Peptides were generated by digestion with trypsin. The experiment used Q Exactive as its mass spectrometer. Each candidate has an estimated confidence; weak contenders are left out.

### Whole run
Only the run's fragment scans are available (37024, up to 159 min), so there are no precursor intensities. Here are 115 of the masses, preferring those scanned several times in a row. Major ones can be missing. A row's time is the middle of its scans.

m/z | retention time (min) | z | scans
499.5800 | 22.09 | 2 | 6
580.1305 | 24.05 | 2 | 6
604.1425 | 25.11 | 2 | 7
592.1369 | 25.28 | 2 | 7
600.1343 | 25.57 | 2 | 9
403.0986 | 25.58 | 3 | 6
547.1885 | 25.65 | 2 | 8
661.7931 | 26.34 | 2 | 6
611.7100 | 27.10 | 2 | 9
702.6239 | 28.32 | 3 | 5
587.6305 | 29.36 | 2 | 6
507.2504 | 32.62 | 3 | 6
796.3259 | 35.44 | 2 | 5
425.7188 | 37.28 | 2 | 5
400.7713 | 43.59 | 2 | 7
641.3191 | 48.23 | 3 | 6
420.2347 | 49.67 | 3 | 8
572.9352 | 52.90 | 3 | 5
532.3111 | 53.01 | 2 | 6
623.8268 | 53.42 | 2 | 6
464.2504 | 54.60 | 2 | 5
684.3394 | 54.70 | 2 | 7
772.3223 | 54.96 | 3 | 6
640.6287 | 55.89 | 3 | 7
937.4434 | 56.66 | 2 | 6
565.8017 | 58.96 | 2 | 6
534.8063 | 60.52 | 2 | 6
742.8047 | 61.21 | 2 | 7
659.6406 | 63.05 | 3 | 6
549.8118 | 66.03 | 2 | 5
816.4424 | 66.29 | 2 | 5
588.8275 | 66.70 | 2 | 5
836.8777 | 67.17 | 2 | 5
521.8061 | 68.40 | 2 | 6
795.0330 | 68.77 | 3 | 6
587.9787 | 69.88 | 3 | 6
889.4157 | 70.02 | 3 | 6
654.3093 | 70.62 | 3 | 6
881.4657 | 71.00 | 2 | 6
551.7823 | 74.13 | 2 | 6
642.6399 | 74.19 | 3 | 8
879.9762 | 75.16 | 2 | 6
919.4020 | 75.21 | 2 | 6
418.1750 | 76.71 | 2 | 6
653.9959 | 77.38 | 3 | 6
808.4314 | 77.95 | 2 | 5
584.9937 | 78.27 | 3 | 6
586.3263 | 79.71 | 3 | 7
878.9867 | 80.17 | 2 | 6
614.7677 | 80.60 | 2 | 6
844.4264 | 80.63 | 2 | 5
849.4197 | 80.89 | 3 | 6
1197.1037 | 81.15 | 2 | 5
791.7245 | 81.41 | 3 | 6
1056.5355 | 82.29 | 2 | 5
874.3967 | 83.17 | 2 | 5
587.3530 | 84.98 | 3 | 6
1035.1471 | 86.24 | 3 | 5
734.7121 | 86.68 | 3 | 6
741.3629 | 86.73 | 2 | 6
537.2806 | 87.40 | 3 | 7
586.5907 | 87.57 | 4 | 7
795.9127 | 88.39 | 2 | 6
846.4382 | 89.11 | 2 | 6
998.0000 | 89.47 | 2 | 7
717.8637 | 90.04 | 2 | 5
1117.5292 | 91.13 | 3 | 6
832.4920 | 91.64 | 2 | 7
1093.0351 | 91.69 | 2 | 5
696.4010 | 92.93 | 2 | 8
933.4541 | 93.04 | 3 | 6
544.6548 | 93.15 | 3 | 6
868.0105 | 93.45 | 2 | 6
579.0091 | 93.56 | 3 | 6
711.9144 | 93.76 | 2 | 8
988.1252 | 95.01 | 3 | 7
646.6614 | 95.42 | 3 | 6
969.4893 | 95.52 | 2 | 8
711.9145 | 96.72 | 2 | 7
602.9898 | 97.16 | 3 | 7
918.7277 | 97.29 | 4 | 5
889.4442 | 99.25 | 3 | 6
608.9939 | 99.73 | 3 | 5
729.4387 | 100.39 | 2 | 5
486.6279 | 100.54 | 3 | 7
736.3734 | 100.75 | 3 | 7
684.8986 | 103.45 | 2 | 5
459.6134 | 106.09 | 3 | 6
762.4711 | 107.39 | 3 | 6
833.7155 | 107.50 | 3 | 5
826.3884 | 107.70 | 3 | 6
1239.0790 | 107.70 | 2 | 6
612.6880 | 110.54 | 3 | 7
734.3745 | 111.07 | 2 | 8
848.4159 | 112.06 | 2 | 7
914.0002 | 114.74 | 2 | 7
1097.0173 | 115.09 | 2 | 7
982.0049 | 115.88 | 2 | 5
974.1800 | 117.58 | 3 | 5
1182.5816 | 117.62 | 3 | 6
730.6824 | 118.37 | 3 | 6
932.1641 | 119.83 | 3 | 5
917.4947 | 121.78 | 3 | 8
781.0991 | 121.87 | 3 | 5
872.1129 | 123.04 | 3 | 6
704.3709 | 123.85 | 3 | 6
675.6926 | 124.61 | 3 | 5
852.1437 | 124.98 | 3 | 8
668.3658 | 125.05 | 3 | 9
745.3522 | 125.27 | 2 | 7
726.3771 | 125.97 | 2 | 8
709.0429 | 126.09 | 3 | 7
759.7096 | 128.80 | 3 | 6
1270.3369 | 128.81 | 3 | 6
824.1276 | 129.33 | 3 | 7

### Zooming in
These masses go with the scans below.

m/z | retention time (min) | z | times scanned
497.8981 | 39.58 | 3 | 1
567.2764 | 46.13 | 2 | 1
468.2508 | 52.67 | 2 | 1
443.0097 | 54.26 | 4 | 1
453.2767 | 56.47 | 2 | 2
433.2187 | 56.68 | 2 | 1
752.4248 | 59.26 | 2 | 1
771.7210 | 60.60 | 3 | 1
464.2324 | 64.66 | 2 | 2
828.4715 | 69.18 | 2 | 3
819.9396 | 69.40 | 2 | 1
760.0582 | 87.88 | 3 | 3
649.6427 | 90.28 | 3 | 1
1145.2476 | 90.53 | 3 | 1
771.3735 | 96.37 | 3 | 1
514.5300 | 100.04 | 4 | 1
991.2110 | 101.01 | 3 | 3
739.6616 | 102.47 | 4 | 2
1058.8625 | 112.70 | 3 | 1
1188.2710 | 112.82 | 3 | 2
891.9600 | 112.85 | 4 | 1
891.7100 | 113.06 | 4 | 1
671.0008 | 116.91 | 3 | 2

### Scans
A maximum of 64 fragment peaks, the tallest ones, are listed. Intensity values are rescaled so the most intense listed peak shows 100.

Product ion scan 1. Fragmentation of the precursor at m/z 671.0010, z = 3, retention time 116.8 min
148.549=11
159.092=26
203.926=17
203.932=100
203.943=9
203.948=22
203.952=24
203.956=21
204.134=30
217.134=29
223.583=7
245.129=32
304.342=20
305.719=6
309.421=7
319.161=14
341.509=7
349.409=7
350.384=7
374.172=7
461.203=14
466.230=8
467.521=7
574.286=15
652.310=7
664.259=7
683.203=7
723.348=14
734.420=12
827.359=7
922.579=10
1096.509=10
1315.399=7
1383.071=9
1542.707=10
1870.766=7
Identified fragments: 204.13 is y2 +GK | 319.16 is y3 +D | 466.23 is y4 +F | 652.31 is y5 +W | 723.35 is y6 +A | 1096.51 is y9 +PFE | 574.29 is b5 | 374.17 is internal-EPF | 461.20 is internal-PYAE | 159.09 is immonium W
Best candidate: LPYAEIVEPFEAWFDGK 90%

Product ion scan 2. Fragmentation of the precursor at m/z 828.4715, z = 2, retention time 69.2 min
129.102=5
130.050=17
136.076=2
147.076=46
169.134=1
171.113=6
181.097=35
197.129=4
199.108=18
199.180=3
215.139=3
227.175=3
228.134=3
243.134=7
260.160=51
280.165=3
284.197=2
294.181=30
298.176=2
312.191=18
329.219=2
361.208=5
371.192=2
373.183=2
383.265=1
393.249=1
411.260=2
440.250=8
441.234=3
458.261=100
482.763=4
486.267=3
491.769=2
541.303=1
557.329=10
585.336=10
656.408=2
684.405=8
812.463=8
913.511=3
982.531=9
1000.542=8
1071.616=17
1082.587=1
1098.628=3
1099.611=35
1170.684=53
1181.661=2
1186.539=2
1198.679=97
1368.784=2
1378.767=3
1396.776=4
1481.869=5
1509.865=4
Identified fragments: 147.08 is y1 +Q | 260.16 is y2 +L | 361.21 is y3 +T | 458.26 is y4 +P | 557.33 is y5 +V | 373.18 is b3 +RSE | 486.27 is b4 +I | 585.34 is b5 +V | 684.41 is b6 +V | 812.46 is b7 +Q | 913.51 is b8 +T | 1000.54 is b9 +S | 1099.61 is b10 +V | 1198.68 is b11 +V | 1396.78 is b13 +PT | 1509.87 is b14 +L | 130.05 is y1-NH3 | 243.13 is y2-NH3 | 440.25 is y4-H2O | 441.23 is y4-NH3 | 982.53 is b9-H2O | 491.77 is b9-H2O(2+) | 1082.59 is b10-NH3 | 541.30 is b10-H2O(2+) | 1181.66 is b11-NH3 | 1378.77 is b13-H2O | 656.41 is a6 | 1071.62 is a10 | 1170.68 is a11 | 1368.78 is a13 | 1481.87 is a14 | 169.13 is internal-VP-CO | 171.11 is internal-PT-CO | 181.10 is internal-PT-H2O | 197.13 is internal-VP | 199.11 is internal-PT | 215.14 is internal-TL | 228.13 is internal-VQ | 280.17 is internal-VPT-H2O | 294.18 is internal-PTL-H2O | 298.18 is internal-VPT | 312.19 is internal-PTL | 411.26 is internal-VPTL
Best candidate: RSEIVVQTSVVPTLQ 99%

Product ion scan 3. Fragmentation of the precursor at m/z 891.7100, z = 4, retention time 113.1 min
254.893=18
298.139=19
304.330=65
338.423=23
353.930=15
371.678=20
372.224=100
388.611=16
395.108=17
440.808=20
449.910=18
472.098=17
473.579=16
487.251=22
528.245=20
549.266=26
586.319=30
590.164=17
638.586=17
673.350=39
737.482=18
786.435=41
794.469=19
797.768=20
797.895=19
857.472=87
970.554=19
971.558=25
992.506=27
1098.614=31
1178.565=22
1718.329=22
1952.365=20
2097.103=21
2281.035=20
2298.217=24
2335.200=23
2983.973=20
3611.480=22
Identified fragments: 372.22 is y4 | 487.25 is y5 +D | 586.32 is y6 +V | 673.35 is y7 +S | 786.44 is y8 +L | 857.47 is y9 +A | 970.55 is y10 +L | 1098.61 is y12 +GA | 549.27 is b6 | 992.51 is b11 | 1178.57 is b13 +GE | 298.14 is internal-EPA | 971.56 is y10 iso1
Best candidate: AYGSGLSSGIVGEPAEFTVNALEAGSGALALSVDGPAK selected as M+1 85%

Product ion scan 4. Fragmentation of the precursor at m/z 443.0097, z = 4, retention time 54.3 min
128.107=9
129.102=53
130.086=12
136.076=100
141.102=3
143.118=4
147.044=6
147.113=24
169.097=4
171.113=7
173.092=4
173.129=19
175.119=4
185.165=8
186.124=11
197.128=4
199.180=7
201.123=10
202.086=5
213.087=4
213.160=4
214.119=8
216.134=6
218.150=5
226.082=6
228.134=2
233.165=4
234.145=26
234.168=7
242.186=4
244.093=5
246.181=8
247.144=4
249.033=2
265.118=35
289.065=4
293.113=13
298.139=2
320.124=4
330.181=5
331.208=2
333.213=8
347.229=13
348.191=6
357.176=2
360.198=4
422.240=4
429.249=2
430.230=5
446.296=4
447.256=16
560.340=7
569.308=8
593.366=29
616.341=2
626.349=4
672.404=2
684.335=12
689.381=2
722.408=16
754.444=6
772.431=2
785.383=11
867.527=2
Identified fragments: 147.11 is y1 +K | 234.15 is y2 +S | 333.21 is y3 +V | 447.26 is y4 +N | 560.34 is y5 +L | 689.38 is y6 +E | 242.19 is b2 +IK | 234.17 is b4(2+) +KP | 867.53 is b8 | 129.10 is y1-H2O | 130.09 is y1-NH3 | 216.13 is y2-H2O | 429.25 is y4-H2O | 430.23 is y4-NH3
Best candidate: IKKPDLTAVNELNVSK 99%

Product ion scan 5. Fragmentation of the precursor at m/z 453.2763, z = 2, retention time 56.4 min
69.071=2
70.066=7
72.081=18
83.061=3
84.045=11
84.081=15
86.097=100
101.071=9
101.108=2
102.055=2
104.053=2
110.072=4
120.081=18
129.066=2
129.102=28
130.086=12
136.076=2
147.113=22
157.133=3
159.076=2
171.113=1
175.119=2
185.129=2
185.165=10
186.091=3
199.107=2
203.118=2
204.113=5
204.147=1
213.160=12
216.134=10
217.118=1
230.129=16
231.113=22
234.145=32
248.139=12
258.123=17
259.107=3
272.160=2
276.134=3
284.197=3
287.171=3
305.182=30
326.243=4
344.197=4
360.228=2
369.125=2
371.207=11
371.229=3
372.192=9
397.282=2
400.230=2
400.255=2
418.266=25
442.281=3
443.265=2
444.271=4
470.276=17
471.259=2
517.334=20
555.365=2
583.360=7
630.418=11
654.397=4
Identified fragments: 147.11 is y1 +K | 234.15 is y2 +S | 305.18 is y3 +A | 418.27 is y4 +I | 517.33 is y5 +V | 630.42 is y6 +I | 276.13 is b2 +QF | 129.10 is y1-H2O | 130.09 is y1-NH3 | 216.13 is y2-H2O | 217.12 is y2-NH3 | 287.17 is y3-H2O | 400.26 is y4-H2O | 258.12 is b2-H2O | 259.11 is b2-NH3 | 371.21 is b3-H2O | 372.19 is b3-NH3 | 470.28 is b4-H2O | 471.26 is b4-NH3 | 583.36 is b5-H2O | 654.40 is b6-H2O | 101.07 is a1 | 248.14 is a2 | 444.27 is p-H2O(2+) | 157.13 is internal-IA-CO | 159.08 is internal-AS | 185.13 is internal-IA | 185.17 is internal-IV-CO | 213.16 is internal-IV | 272.16 is internal-IAS | 284.20 is internal-VIA | 326.24 is internal-IVI | 360.23 is internal-FIV | 371.23 is internal-VIAS | 397.28 is internal-IVIA | 72.08 is immonium V | 84.05 is immonium Q-NH3 | 84.08 is immonium K-NH3 | 86.10 is immonium L/I | 101.11 is immonium K | 120.08 is immonium F
Best candidate: QFIVIASK 99%

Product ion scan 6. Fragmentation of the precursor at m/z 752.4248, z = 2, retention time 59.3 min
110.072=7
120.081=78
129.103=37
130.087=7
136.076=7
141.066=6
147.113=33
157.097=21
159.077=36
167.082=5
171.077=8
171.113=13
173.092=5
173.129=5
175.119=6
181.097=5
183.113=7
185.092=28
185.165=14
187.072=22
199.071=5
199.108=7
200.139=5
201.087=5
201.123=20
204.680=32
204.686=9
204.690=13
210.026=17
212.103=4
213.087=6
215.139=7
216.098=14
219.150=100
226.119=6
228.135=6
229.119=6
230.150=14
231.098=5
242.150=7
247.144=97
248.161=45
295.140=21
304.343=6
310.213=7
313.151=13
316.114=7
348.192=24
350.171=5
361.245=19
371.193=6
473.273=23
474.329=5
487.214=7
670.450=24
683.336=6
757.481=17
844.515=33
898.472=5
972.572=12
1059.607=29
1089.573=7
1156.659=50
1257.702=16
Identified fragments: 147.11 is y1 +K | 248.16 is y2 +T | 361.25 is y3 +I | 474.33 is y4 +I | 670.45 is y6 +PV | 757.48 is y7 +S | 844.52 is y8 +S | 972.57 is y9 +Q | 1059.61 is y10 +S | 1156.66 is y11 +P | 1257.70 is y12 +T | 247.14 is b2 +FV | 348.19 is b3 +T | 129.10 is y1-H2O | 130.09 is y1-NH3 | 230.15 is y2-H2O | 219.15 is a2 | 157.10 is internal-PS-CO | 167.08 is internal-PS-H2O | 171.11 is internal-TP-CO | 173.13 is internal-VT-CO | 181.10 is internal-TP-H2O | 183.11 is internal-VT-H2O | 185.09 is internal-PS | 199.11 is internal-TP | 201.12 is internal-VT | 215.14 is internal-IT | 216.10 is internal-SQ | 295.14 is internal-PSQ-H2O | 310.21 is internal-PVI | 313.15 is internal-PSQ | 371.19 is internal-SSPV | 487.21 is internal-PSQSS | 120.08 is immonium F
Best candidate: FVTPSQSSPVIITK 99%

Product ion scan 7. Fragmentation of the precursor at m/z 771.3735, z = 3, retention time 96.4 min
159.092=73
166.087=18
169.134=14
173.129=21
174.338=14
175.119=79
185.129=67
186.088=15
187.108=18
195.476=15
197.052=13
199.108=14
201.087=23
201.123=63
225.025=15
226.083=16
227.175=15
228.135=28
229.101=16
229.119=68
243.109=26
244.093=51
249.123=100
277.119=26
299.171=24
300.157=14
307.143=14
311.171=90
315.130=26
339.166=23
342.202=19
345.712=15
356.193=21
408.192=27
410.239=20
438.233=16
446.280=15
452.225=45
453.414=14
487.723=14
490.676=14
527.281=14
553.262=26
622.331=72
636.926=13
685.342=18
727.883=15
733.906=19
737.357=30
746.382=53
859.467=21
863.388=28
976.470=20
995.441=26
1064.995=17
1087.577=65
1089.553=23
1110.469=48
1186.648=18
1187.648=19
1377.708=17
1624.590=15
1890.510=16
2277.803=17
Identified fragments: 175.12 is y1 +R | 622.33 is y5 | 737.36 is y6 +D | 995.44 is y8 +EE | 1110.47 is y9 +D | 185.13 is b2 +AI | 299.17 is b3 +N | 863.39 is b8 | 976.47 is b9 +L | 1089.55 is b10 +L | 342.20 is internal-DLL
Best candidate: AINEALNDLLIDEEDYNGLR + a sodium ion in place of a proton (+21.982 Da) (site open) 90%

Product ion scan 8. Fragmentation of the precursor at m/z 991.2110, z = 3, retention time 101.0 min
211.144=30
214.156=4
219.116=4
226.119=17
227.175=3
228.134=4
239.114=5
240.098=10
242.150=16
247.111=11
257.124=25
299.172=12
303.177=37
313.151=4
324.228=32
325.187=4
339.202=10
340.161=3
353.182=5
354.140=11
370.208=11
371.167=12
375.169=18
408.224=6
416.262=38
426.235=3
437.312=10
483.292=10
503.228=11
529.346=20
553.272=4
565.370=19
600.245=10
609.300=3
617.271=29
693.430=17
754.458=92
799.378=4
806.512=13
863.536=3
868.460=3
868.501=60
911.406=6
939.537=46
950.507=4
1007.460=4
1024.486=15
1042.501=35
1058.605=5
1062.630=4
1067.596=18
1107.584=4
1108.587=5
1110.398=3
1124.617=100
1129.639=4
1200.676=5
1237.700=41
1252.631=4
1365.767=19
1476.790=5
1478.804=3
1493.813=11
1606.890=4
Identified fragments: 303.18 is y2 +QR | 416.26 is y3 +L | 529.35 is y4 +L | 754.46 is y6 +PQ | 868.50 is y7 +N | 939.54 is y8 +A | 1067.60 is y9 +Q | 1124.62 is y10 +G | 1237.70 is y11 +L | 1365.77 is y12 +Q | 1493.81 is y13 +Q | 247.11 is b2 +M(ox)V | 375.17 is b3 +Q | 503.23 is b4 +Q | 617.27 is b5 +N | 1042.50 is b9 | 1252.63 is b11 +PL | 1478.80 is b13 +LL | 1107.58 is y10-NH3 | 1476.79 is y13-NH3 | 553.27 is b5-CH4SO | 600.25 is b5-NH3 | 911.41 is b8-H2O | 1024.49 is b9-H2O | 219.12 is a2 | 211.14 is internal-LP | 214.16 is internal-LQ-CO | 226.12 is internal-PQ | 227.18 is internal-LL | 228.13 is internal-VQ | 242.15 is internal-LQ | 257.12 is internal-QQ | 299.17 is internal-QLG | 313.15 is internal-PQS | 324.23 is internal-LPL | 339.20 is internal-PQL | 340.16 is internal-QNP | 370.21 is internal-LQQ | 371.17 is internal-QQN | 426.24 is internal-PQSL | 437.31 is internal-LPLL | 483.29 is internal-LLQQ | 565.37 is internal-PLLLQ | 693.43 is internal-PLLLQQ | 1108.59 is y10-NH3 iso1
Best candidate: M(ox)VQQNPQSLPLLLQQLGQANPQLLQR 99%

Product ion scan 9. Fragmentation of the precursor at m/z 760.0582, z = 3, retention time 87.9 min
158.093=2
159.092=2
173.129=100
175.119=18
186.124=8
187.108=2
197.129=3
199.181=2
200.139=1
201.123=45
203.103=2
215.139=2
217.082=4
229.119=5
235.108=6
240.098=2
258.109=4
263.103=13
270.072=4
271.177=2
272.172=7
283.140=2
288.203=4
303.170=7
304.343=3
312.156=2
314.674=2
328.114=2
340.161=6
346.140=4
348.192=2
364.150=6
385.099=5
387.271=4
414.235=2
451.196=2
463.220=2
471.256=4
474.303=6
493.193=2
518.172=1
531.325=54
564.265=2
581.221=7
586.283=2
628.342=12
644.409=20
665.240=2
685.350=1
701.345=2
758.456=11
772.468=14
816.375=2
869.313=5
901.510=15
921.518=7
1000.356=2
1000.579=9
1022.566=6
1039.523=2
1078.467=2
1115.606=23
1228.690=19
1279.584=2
Identified fragments: 175.12 is y1 +R | 288.20 is y2 +L | 387.27 is y3 +V | 474.30 is y4 +S | 531.33 is y5 +G | 644.41 is y6 +I | 772.47 is y7 +Q | 901.51 is y8 +E | 1000.58 is y9 +V | 1115.61 is y10 +D | 1228.69 is y11 +I | 1039.52 is y19(2+) | 201.12 is b2 +SL | 348.19 is b3 +F | 463.22 is b4 +D | 564.27 is b5 +T | 158.09 is y1-NH3 | 271.18 is y2-NH3 | 173.13 is a2 | 186.12 is internal-GK | 187.11 is internal-SV | 217.08 is internal-DT | 229.12 is internal-ID | 235.11 is internal-FD-CO | 240.10 is internal-EQ-H2O | 258.11 is internal-EQ | 263.10 is internal-FD | 346.14 is internal-FDT-H2O | 364.15 is internal-FDT | 414.24 is internal-DGKI | 493.19 is internal-FDTE
Best candidate: SLFDTEGDGKIDVEQIGSVLR 99%

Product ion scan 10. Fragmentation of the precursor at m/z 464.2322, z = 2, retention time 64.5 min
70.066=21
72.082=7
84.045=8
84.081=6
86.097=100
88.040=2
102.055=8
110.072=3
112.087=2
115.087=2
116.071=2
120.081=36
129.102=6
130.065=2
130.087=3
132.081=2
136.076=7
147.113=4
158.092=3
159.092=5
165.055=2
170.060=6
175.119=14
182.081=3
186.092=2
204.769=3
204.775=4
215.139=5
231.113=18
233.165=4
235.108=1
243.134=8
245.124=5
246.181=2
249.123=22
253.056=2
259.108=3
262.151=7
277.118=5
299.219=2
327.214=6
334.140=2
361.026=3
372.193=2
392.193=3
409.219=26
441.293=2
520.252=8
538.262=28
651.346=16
Identified fragments: 175.12 is y1 +R | 262.15 is y2 +S | 409.22 is y3 +F | 538.26 is y4 +E | 651.35 is y5 +L | 277.12 is b2 +EF | 158.09 is y1-NH3 | 245.12 is y2-NH3 | 392.19 is y3-NH3 | 520.25 is y4-H2O | 259.11 is b2-H2O | 372.19 is b3-H2O | 102.06 is a1 | 249.12 is a2 | 215.14 is internal-LE-CO | 235.11 is internal-FS | 243.13 is internal-LE | 84.05 is immonium E-H2O | 86.10 is immonium L/I | 112.09 is immonium R-NH3 | 120.08 is immonium F
Best candidate: EFLEFSR 99%

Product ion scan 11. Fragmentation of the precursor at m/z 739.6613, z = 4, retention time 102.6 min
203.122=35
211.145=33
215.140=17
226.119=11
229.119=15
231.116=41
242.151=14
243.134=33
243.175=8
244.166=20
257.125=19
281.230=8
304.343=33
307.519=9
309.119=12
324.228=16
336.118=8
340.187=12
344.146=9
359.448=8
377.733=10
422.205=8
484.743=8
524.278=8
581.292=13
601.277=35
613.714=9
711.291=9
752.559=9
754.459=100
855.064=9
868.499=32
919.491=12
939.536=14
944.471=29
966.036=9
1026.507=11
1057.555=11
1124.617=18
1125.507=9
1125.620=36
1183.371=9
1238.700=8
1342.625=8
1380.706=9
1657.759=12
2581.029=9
Compared with scan 8, this peptide measures about 16.00 Da lighter. Recurring here: scan 8's y6, y7, y8 and y10. Shifted by that mass: that scan's b2 to 231.12, b5 to 601.28, b9 to 1026.51.
Identified fragments: 754.46 is y6 | 377.73 is y6(2+) | 868.50 is y7 +N | 939.54 is y8 +A | 1124.62 is y10 +GQ | 231.12 is b2 +MV | 601.28 is b5 +QQN | 1026.51 is b9 | 203.12 is a2 | 257.13 is internal-GQA | 324.23 is internal-LPL
Best candidate: MVQQNPQSLPLLLQQLGQANPQLLQR 90%

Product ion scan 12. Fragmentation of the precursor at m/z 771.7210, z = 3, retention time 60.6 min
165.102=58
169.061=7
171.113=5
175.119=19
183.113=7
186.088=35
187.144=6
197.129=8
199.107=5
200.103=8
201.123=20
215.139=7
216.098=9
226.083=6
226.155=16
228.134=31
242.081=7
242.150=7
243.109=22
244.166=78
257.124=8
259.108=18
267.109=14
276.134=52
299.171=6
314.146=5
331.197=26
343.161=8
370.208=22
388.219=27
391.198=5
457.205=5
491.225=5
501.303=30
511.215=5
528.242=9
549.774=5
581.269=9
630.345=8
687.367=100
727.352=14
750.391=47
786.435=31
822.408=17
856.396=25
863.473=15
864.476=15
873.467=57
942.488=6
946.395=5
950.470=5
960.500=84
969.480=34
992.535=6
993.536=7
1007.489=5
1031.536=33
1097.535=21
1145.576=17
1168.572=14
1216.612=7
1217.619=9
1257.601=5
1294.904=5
Identified fragments: 244.17 is y2 +PK | 331.20 is y3 +S | 388.22 is y4 +G | 501.30 is y5 +I | 630.35 is y6 +E | 687.37 is y7 +G | 786.44 is y8 +V | 873.47 is y9 +S | 960.50 is y10 +S | 1031.54 is y11 +A | 1145.58 is y12 +N | 1216.61 is y13 +A | 276.13 is b2 +FQ | 491.23 is b4 +NT | 727.35 is b6 +VH | 856.40 is b7 +E | 969.48 is b8 +I | 1097.54 is b9 +Q | 1168.57 is b10 +A | 226.16 is y2-H2O | 370.21 is y4-H2O | 242.15 is y5-H2O(2+) | 942.49 is y10-H2O | 259.11 is b2-NH3 | 171.11 is internal-IG | 183.11 is internal-TV-H2O | 186.09 is internal-AN | 200.10 is internal-QA | 201.12 is internal-TV | 216.10 is internal-NT | 243.11 is internal-QN | 257.12 is internal-ANA | 267.11 is internal-HE | 314.15 is internal-QAN | 1217.62 is y13 iso1
Best candidate: FQNTVHEIQANASSVGEIGSPK 99%
Probable co-eluting peptide: VGAVDM(ox)DNQMNQQLGGQYGIR, charge 3, m/z 770.69; its peaks: 175.12 is y1 | 228.13 is b3 | 750.39 is y7 | 863.47 is y8 | 946.40 is b9

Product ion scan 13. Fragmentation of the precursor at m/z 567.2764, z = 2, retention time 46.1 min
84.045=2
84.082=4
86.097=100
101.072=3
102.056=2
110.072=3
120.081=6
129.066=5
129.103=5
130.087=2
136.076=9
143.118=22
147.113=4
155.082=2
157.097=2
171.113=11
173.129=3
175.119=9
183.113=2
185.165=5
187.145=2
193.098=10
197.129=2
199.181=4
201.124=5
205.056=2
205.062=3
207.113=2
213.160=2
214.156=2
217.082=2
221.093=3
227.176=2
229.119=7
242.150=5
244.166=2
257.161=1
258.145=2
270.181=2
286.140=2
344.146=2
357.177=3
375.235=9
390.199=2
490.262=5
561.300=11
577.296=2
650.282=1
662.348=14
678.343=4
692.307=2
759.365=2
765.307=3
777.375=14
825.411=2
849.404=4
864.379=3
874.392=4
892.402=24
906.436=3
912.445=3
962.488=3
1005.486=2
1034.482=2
Identified fragments: 175.12 is y1 +R | 375.24 is y3 +SL | 490.26 is y4 +D | 561.30 is y5 +A | 662.35 is y6 +T | 777.38 is y7 +D | 892.40 is y8 +D | 1005.49 is y9 +L | 129.07 is b2 +AG | 242.15 is b3 +L | 357.18 is b4 +D | 759.37 is y7-H2O | 874.39 is y8-H2O | 101.07 is a2 | 214.16 is a3 | 143.12 is internal-GL-CO | 171.11 is internal-GL | 173.13 is internal-SL-CO | 183.11 is internal-SL-H2O | 201.12 is internal-SL | 217.08 is internal-DT | 229.12 is internal-LD | 286.14 is internal-GLD | 344.15 is internal-LDD | 86.10 is immonium L/I
Best candidate: AGLDDTADSLR 99%

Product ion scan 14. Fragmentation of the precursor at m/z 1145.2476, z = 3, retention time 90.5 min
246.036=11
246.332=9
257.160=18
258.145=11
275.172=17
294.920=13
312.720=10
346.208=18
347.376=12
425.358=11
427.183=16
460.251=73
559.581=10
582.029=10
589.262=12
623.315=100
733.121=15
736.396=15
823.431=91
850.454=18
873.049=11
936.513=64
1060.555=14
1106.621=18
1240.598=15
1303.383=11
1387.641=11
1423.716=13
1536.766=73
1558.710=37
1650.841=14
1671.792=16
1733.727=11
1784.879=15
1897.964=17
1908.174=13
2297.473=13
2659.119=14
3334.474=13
Identified fragments: 275.17 is y2 +QK | 346.21 is y3 +A | 460.25 is y4 +N | 623.32 is y5 +Y | 736.40 is y6 +I | 823.43 is y7 +S | 936.51 is y8 +I | 1106.62 is y10 +GL | 1536.77 is y15 | 850.45 is b8 | 1240.60 is b12 | 1558.71 is b16 | 1671.79 is b17 +L | 1784.88 is b18 +L | 1897.96 is b19 +I | 257.16 is y2-H2O | 258.15 is y2-NH3
Best candidate: LVWGSHGIDSSTSSSGLLIGGSDNGLISIYNAQK 90%

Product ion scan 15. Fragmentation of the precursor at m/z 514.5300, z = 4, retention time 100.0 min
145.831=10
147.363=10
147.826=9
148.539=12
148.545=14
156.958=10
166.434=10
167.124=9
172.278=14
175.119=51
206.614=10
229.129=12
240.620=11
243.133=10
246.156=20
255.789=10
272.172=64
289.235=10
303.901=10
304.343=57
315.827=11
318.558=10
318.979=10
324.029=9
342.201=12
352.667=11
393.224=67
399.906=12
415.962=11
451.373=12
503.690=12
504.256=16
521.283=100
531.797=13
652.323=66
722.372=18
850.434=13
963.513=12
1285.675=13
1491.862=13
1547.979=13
Identified fragments: 175.12 is y1 +R | 246.16 is y2 +A | 393.22 is y3 +F | 521.28 is y4 +Q | 652.32 is y5 +M | 722.37 is b5 | 850.43 is b6 +Q | 963.51 is b7 +L | 531.80 is b8(2+) +V | 229.13 is y2-NH3 | 504.26 is y4-NH3 | 243.13 is internal-LE | 342.20 is internal-VLE
Best candidate: RWEHLQLVLEVMQFAR 99%

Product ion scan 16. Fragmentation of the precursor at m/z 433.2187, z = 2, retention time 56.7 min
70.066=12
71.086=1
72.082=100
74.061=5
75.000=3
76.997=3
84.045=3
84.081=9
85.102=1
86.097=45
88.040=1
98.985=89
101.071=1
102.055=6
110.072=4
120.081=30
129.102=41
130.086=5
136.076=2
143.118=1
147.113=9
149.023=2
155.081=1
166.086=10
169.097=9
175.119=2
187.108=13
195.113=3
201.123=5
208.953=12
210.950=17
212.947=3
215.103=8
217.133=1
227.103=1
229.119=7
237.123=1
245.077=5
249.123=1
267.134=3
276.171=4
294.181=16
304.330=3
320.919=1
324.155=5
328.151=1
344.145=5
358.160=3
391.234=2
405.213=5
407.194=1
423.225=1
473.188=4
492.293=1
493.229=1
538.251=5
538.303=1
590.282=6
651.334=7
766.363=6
Identified fragments: 147.11 is y1 +K | 294.18 is y2 +F | 423.23 is y3 +E | 538.25 is y4 +D | 651.33 is y5 +L | 766.36 is y6 +D | 215.10 is b2 +VD | 129.10 is y1-H2O | 130.09 is y1-NH3 | 276.17 is y2-H2O | 405.21 is y3-H2O | 187.11 is a2 | 201.12 is internal-DL-CO | 229.12 is internal-DL | 245.08 is internal-DE | 344.15 is internal-DLD | 358.16 is internal-LDE | 473.19 is internal-DLDE | 72.08 is immonium V | 84.05 is immonium E-H2O | 84.08 is immonium K-NH3 | 86.10 is immonium L/I | 88.04 is immonium D | 102.06 is immonium E | 120.08 is immonium F
Best candidate: VDLDEFK 95%

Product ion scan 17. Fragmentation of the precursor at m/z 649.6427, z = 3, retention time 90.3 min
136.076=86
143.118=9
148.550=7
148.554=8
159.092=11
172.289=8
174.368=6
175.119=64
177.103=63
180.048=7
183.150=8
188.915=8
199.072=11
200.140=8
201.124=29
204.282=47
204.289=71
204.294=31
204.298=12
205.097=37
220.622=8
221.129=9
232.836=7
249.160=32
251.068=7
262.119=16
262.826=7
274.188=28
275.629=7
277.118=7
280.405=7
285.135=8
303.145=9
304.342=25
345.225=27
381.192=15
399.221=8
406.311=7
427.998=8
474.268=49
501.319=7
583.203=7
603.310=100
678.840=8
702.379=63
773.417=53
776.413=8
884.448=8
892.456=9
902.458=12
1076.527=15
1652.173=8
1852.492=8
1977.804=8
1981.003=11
Identified fragments: no ion series assigned
Best candidate: no reliable match

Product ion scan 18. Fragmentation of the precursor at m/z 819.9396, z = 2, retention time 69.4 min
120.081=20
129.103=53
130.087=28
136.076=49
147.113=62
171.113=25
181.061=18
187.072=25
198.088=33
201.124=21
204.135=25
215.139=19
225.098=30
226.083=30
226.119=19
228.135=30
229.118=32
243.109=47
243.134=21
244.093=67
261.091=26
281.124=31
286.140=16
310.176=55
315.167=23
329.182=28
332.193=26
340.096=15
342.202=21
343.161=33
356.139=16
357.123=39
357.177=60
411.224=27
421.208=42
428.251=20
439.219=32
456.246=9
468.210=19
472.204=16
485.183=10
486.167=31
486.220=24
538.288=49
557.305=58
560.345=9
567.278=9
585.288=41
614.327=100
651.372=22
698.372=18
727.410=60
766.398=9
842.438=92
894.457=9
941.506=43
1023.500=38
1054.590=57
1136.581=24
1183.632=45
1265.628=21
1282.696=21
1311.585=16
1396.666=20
Identified fragments: 147.11 is y1 +K | 204.14 is y2 +G | 332.19 is y3 +Q | 557.31 is y5 +PQ | 614.33 is y6 +G | 727.41 is y7 +L | 842.44 is y8 +D | 941.51 is y9 +V | 1054.59 is y10 +L | 1183.63 is y11 +E | 1282.70 is y12 +V | 171.11 is b2 +LG | 228.14 is b3 +G | 357.18 is b4 +E | 456.25 is b5 +V | 585.29 is b6 +E | 698.37 is b7 +L | 129.10 is y1-H2O | 130.09 is y1-NH3 | 315.17 is y3-NH3 | 567.28 is b6-H2O | 894.46 is b9-H2O | 329.18 is a4 | 428.25 is a5 | 187.07 is internal-GE | 201.12 is internal-EV-CO | 215.14 is internal-EL-CO | 226.08 is internal-GGE-H2O | 226.12 is internal-PQ | 229.12 is internal-EV | 243.13 is internal-EL | 244.09 is internal-GGE | 286.14 is internal-GEV | 342.20 is internal-VEL | 343.16 is internal-GGEV
Best candidate: LGGEVELVDLGPQQGK 99%
Probable co-eluting peptide: QNMELEQDIVEYK, charge 2, m/z 819.89; its peaks: 243.11 is b2 | 310.18 is y2 | 439.22 is y3 | 538.29 is y4 | 651.37 is y5 | 766.40 is y6 | 1023.50 is y8 | 1136.58 is y9 | 1265.63 is y10 | 1396.67 is y11

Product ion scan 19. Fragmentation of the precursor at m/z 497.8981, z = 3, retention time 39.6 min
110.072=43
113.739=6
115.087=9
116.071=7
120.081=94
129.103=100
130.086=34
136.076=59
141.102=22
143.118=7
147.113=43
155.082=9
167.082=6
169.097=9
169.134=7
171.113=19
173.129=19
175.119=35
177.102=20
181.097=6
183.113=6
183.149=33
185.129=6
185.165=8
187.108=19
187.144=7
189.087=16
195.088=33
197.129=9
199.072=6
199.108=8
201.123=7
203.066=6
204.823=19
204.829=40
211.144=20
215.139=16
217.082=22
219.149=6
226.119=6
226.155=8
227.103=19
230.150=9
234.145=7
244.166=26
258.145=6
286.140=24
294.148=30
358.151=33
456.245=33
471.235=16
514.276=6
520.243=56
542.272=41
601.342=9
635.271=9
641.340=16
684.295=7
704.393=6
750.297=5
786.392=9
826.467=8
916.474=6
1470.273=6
Identified fragments: 147.11 is y1 +K | 294.15 is y2 +M(ox) | 520.24 is y4 +PE | 635.27 is y5 +D | 750.30 is y6 +D | 195.09 is b2 +GH | 358.15 is b3 +Y | 471.24 is b4 +I | 542.27 is b5 +A | 641.34 is b6 +V | 129.10 is y1-H2O | 130.09 is y1-NH3 | 230.15 is y2-CH4SO | 456.25 is y4-CH4SO | 514.28 is a5 | 110.07 is immonium H | 136.08 is immonium Y
Best candidate: GHYIAVTDDPEM(ox)K 99%

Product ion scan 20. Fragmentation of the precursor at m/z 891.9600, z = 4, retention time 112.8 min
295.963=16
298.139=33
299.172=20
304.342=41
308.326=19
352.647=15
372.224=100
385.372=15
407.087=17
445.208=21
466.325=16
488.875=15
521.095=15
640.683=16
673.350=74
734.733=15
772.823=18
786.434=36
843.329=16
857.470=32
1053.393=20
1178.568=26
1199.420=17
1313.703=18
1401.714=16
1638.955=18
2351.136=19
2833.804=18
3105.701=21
Identified fragments: 372.22 is y4 | 673.35 is y7 +SVD | 786.43 is y8 +L | 857.47 is y9 +A | 1313.70 is y15 | 1178.57 is b13 | 298.14 is internal-EPA | 299.17 is internal-NAL | 445.21 is internal-PAEF
Best candidate: AYGSGLSSGIVGEPAEFTVNALEAGSGALALSVDGPAK selected as M+2 60%

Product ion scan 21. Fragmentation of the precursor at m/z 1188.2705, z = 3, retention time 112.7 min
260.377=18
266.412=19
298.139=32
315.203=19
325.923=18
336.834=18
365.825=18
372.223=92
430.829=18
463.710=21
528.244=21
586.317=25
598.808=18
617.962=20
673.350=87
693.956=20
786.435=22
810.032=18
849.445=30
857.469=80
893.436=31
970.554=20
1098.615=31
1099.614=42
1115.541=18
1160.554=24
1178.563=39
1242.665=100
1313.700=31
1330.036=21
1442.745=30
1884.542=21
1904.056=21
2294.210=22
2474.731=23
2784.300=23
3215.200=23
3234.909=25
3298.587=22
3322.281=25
Identified fragments: 315.20 is y3 +PAK | 372.22 is y4 +G | 586.32 is y6 +VD | 673.35 is y7 +S | 786.44 is y8 +L | 857.47 is y9 +A | 970.55 is y10 +L | 1098.62 is y12 +GA | 1242.67 is y14 +GS | 1313.70 is y15 +A | 1442.75 is y16 +E | 893.44 is b10 | 1178.56 is b13 +VGE | 1160.55 is b13-H2O | 298.14 is internal-EPA
Best candidate: AYGSGLSSGIVGEPAEFTVNALEAGSGALALSVDGPAK 90%

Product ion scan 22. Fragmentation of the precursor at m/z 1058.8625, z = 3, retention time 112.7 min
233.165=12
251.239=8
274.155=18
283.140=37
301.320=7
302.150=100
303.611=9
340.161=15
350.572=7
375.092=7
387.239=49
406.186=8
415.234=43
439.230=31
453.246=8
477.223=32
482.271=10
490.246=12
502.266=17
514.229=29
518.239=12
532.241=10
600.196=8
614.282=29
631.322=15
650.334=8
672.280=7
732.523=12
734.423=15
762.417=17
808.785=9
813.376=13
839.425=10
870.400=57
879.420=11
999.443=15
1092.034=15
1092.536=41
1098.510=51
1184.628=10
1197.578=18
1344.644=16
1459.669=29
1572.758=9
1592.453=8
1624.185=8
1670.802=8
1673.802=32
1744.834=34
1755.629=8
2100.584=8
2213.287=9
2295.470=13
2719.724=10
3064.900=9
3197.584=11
Identified fragments: 406.19 is y3 +C(cam)AR | 477.22 is y4 +A | 614.28 is y5 +H | 813.38 is y7 +AQ | 870.40 is y8 +G | 999.44 is y9 +E | 1098.51 is y10 +V | 1197.58 is y11 +V | 1344.64 is y12 +F | 1459.67 is y13 +D | 1572.76 is y14 +L | 1673.80 is y15 +T | 1744.83 is y16 +A | 1092.03 is y21(2+) | 532.24 is b5 | 879.42 is b8 +ISF | 514.23 is b5-H2O | 283.14 is internal-PGQ | 302.15 is internal-PGF | 340.16 is internal-PGQG | 415.23 is internal-PGFI | 439.23 is internal-PGQGV | 502.27 is internal-PGFIS
Best candidate: ETPGFISFLPGQGVATLDFVVEGAQHAC(cam)AR 99%

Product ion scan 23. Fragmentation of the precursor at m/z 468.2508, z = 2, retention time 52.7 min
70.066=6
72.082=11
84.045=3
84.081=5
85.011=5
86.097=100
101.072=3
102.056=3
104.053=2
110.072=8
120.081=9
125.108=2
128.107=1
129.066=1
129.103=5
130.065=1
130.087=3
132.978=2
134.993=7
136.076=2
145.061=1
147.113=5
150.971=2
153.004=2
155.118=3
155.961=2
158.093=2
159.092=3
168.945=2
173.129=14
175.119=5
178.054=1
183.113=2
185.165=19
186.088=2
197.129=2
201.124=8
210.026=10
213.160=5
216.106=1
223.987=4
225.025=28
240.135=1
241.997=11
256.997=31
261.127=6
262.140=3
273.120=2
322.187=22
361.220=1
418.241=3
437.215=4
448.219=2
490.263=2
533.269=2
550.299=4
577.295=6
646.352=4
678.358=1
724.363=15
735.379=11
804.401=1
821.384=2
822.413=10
Identified fragments: 175.12 is y1 +R | 322.19 is y2 +F | 437.22 is y3 +D | 550.30 is y4 +L | 678.36 is y5 +Q | 735.38 is y6 +G | 822.41 is y7 +S | 201.12 is b2 +LS | 158.09 is y1-NH3 | 533.27 is y4-NH3 | 804.40 is y7-H2O | 183.11 is b2-H2O | 240.14 is b3-H2O | 173.13 is a2 | 145.06 is internal-SG | 186.09 is internal-GQ | 273.12 is internal-SGQ | 84.05 is immonium Q-NH3 | 86.10 is immonium L/I | 101.07 is immonium Q | 120.08 is immonium F
Best candidate: LSGQLDFR 99%

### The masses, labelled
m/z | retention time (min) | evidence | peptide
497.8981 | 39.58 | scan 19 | GHYIAVTDDPEM(ox)K
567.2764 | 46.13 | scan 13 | AGLDDTADSLR
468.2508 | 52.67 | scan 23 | LSGQLDFR
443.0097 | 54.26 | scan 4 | IKKPDLTAVNELNVSK
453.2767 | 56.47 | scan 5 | QFIVIASK
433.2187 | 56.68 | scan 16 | VDLDEFK
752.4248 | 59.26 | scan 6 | FVTPSQSSPVIITK
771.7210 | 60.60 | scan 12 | FQNTVHEIQANASSVGEIGSPK
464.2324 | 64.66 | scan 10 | EFLEFSR
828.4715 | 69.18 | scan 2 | RSEIVVQTSVVPTLQ
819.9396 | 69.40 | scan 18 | LGGEVELVDLGPQQGK
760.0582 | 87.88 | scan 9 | SLFDTEGDGKIDVEQIGSVLR
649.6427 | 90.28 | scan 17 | unknown
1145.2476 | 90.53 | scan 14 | LVWGSHGIDSSTSSSGLLIGGSDNGLISIYNAQK
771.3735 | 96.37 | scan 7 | AINEALNDLLIDEEDYNGLR, carrying a sodium ion in place of a proton (+21.982 Da) at an undetermined site
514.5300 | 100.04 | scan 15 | RWEHLQLVLEVMQFAR
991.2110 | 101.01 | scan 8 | M(ox)VQQNPQSLPLLLQQLGQANPQLLQR
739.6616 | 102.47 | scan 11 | MVQQNPQSLPLLLQQLGQANPQLLQR
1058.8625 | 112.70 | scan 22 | ETPGFISFLPGQGVATLDFVVEGAQHAC(cam)AR
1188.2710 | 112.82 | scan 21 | AYGSGLSSGIVGEPAEFTVNALEAGSGALALSVDGPAK
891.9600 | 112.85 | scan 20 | AYGSGLSSGIVGEPAEFTVNALEAGSGALALSVDGPAK selected as M+2 (uncertain)
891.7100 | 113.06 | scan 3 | AYGSGLSSGIVGEPAEFTVNALEAGSGALALSVDGPAK selected as M+1
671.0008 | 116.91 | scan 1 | LPYAEIVEPFEAWFDGK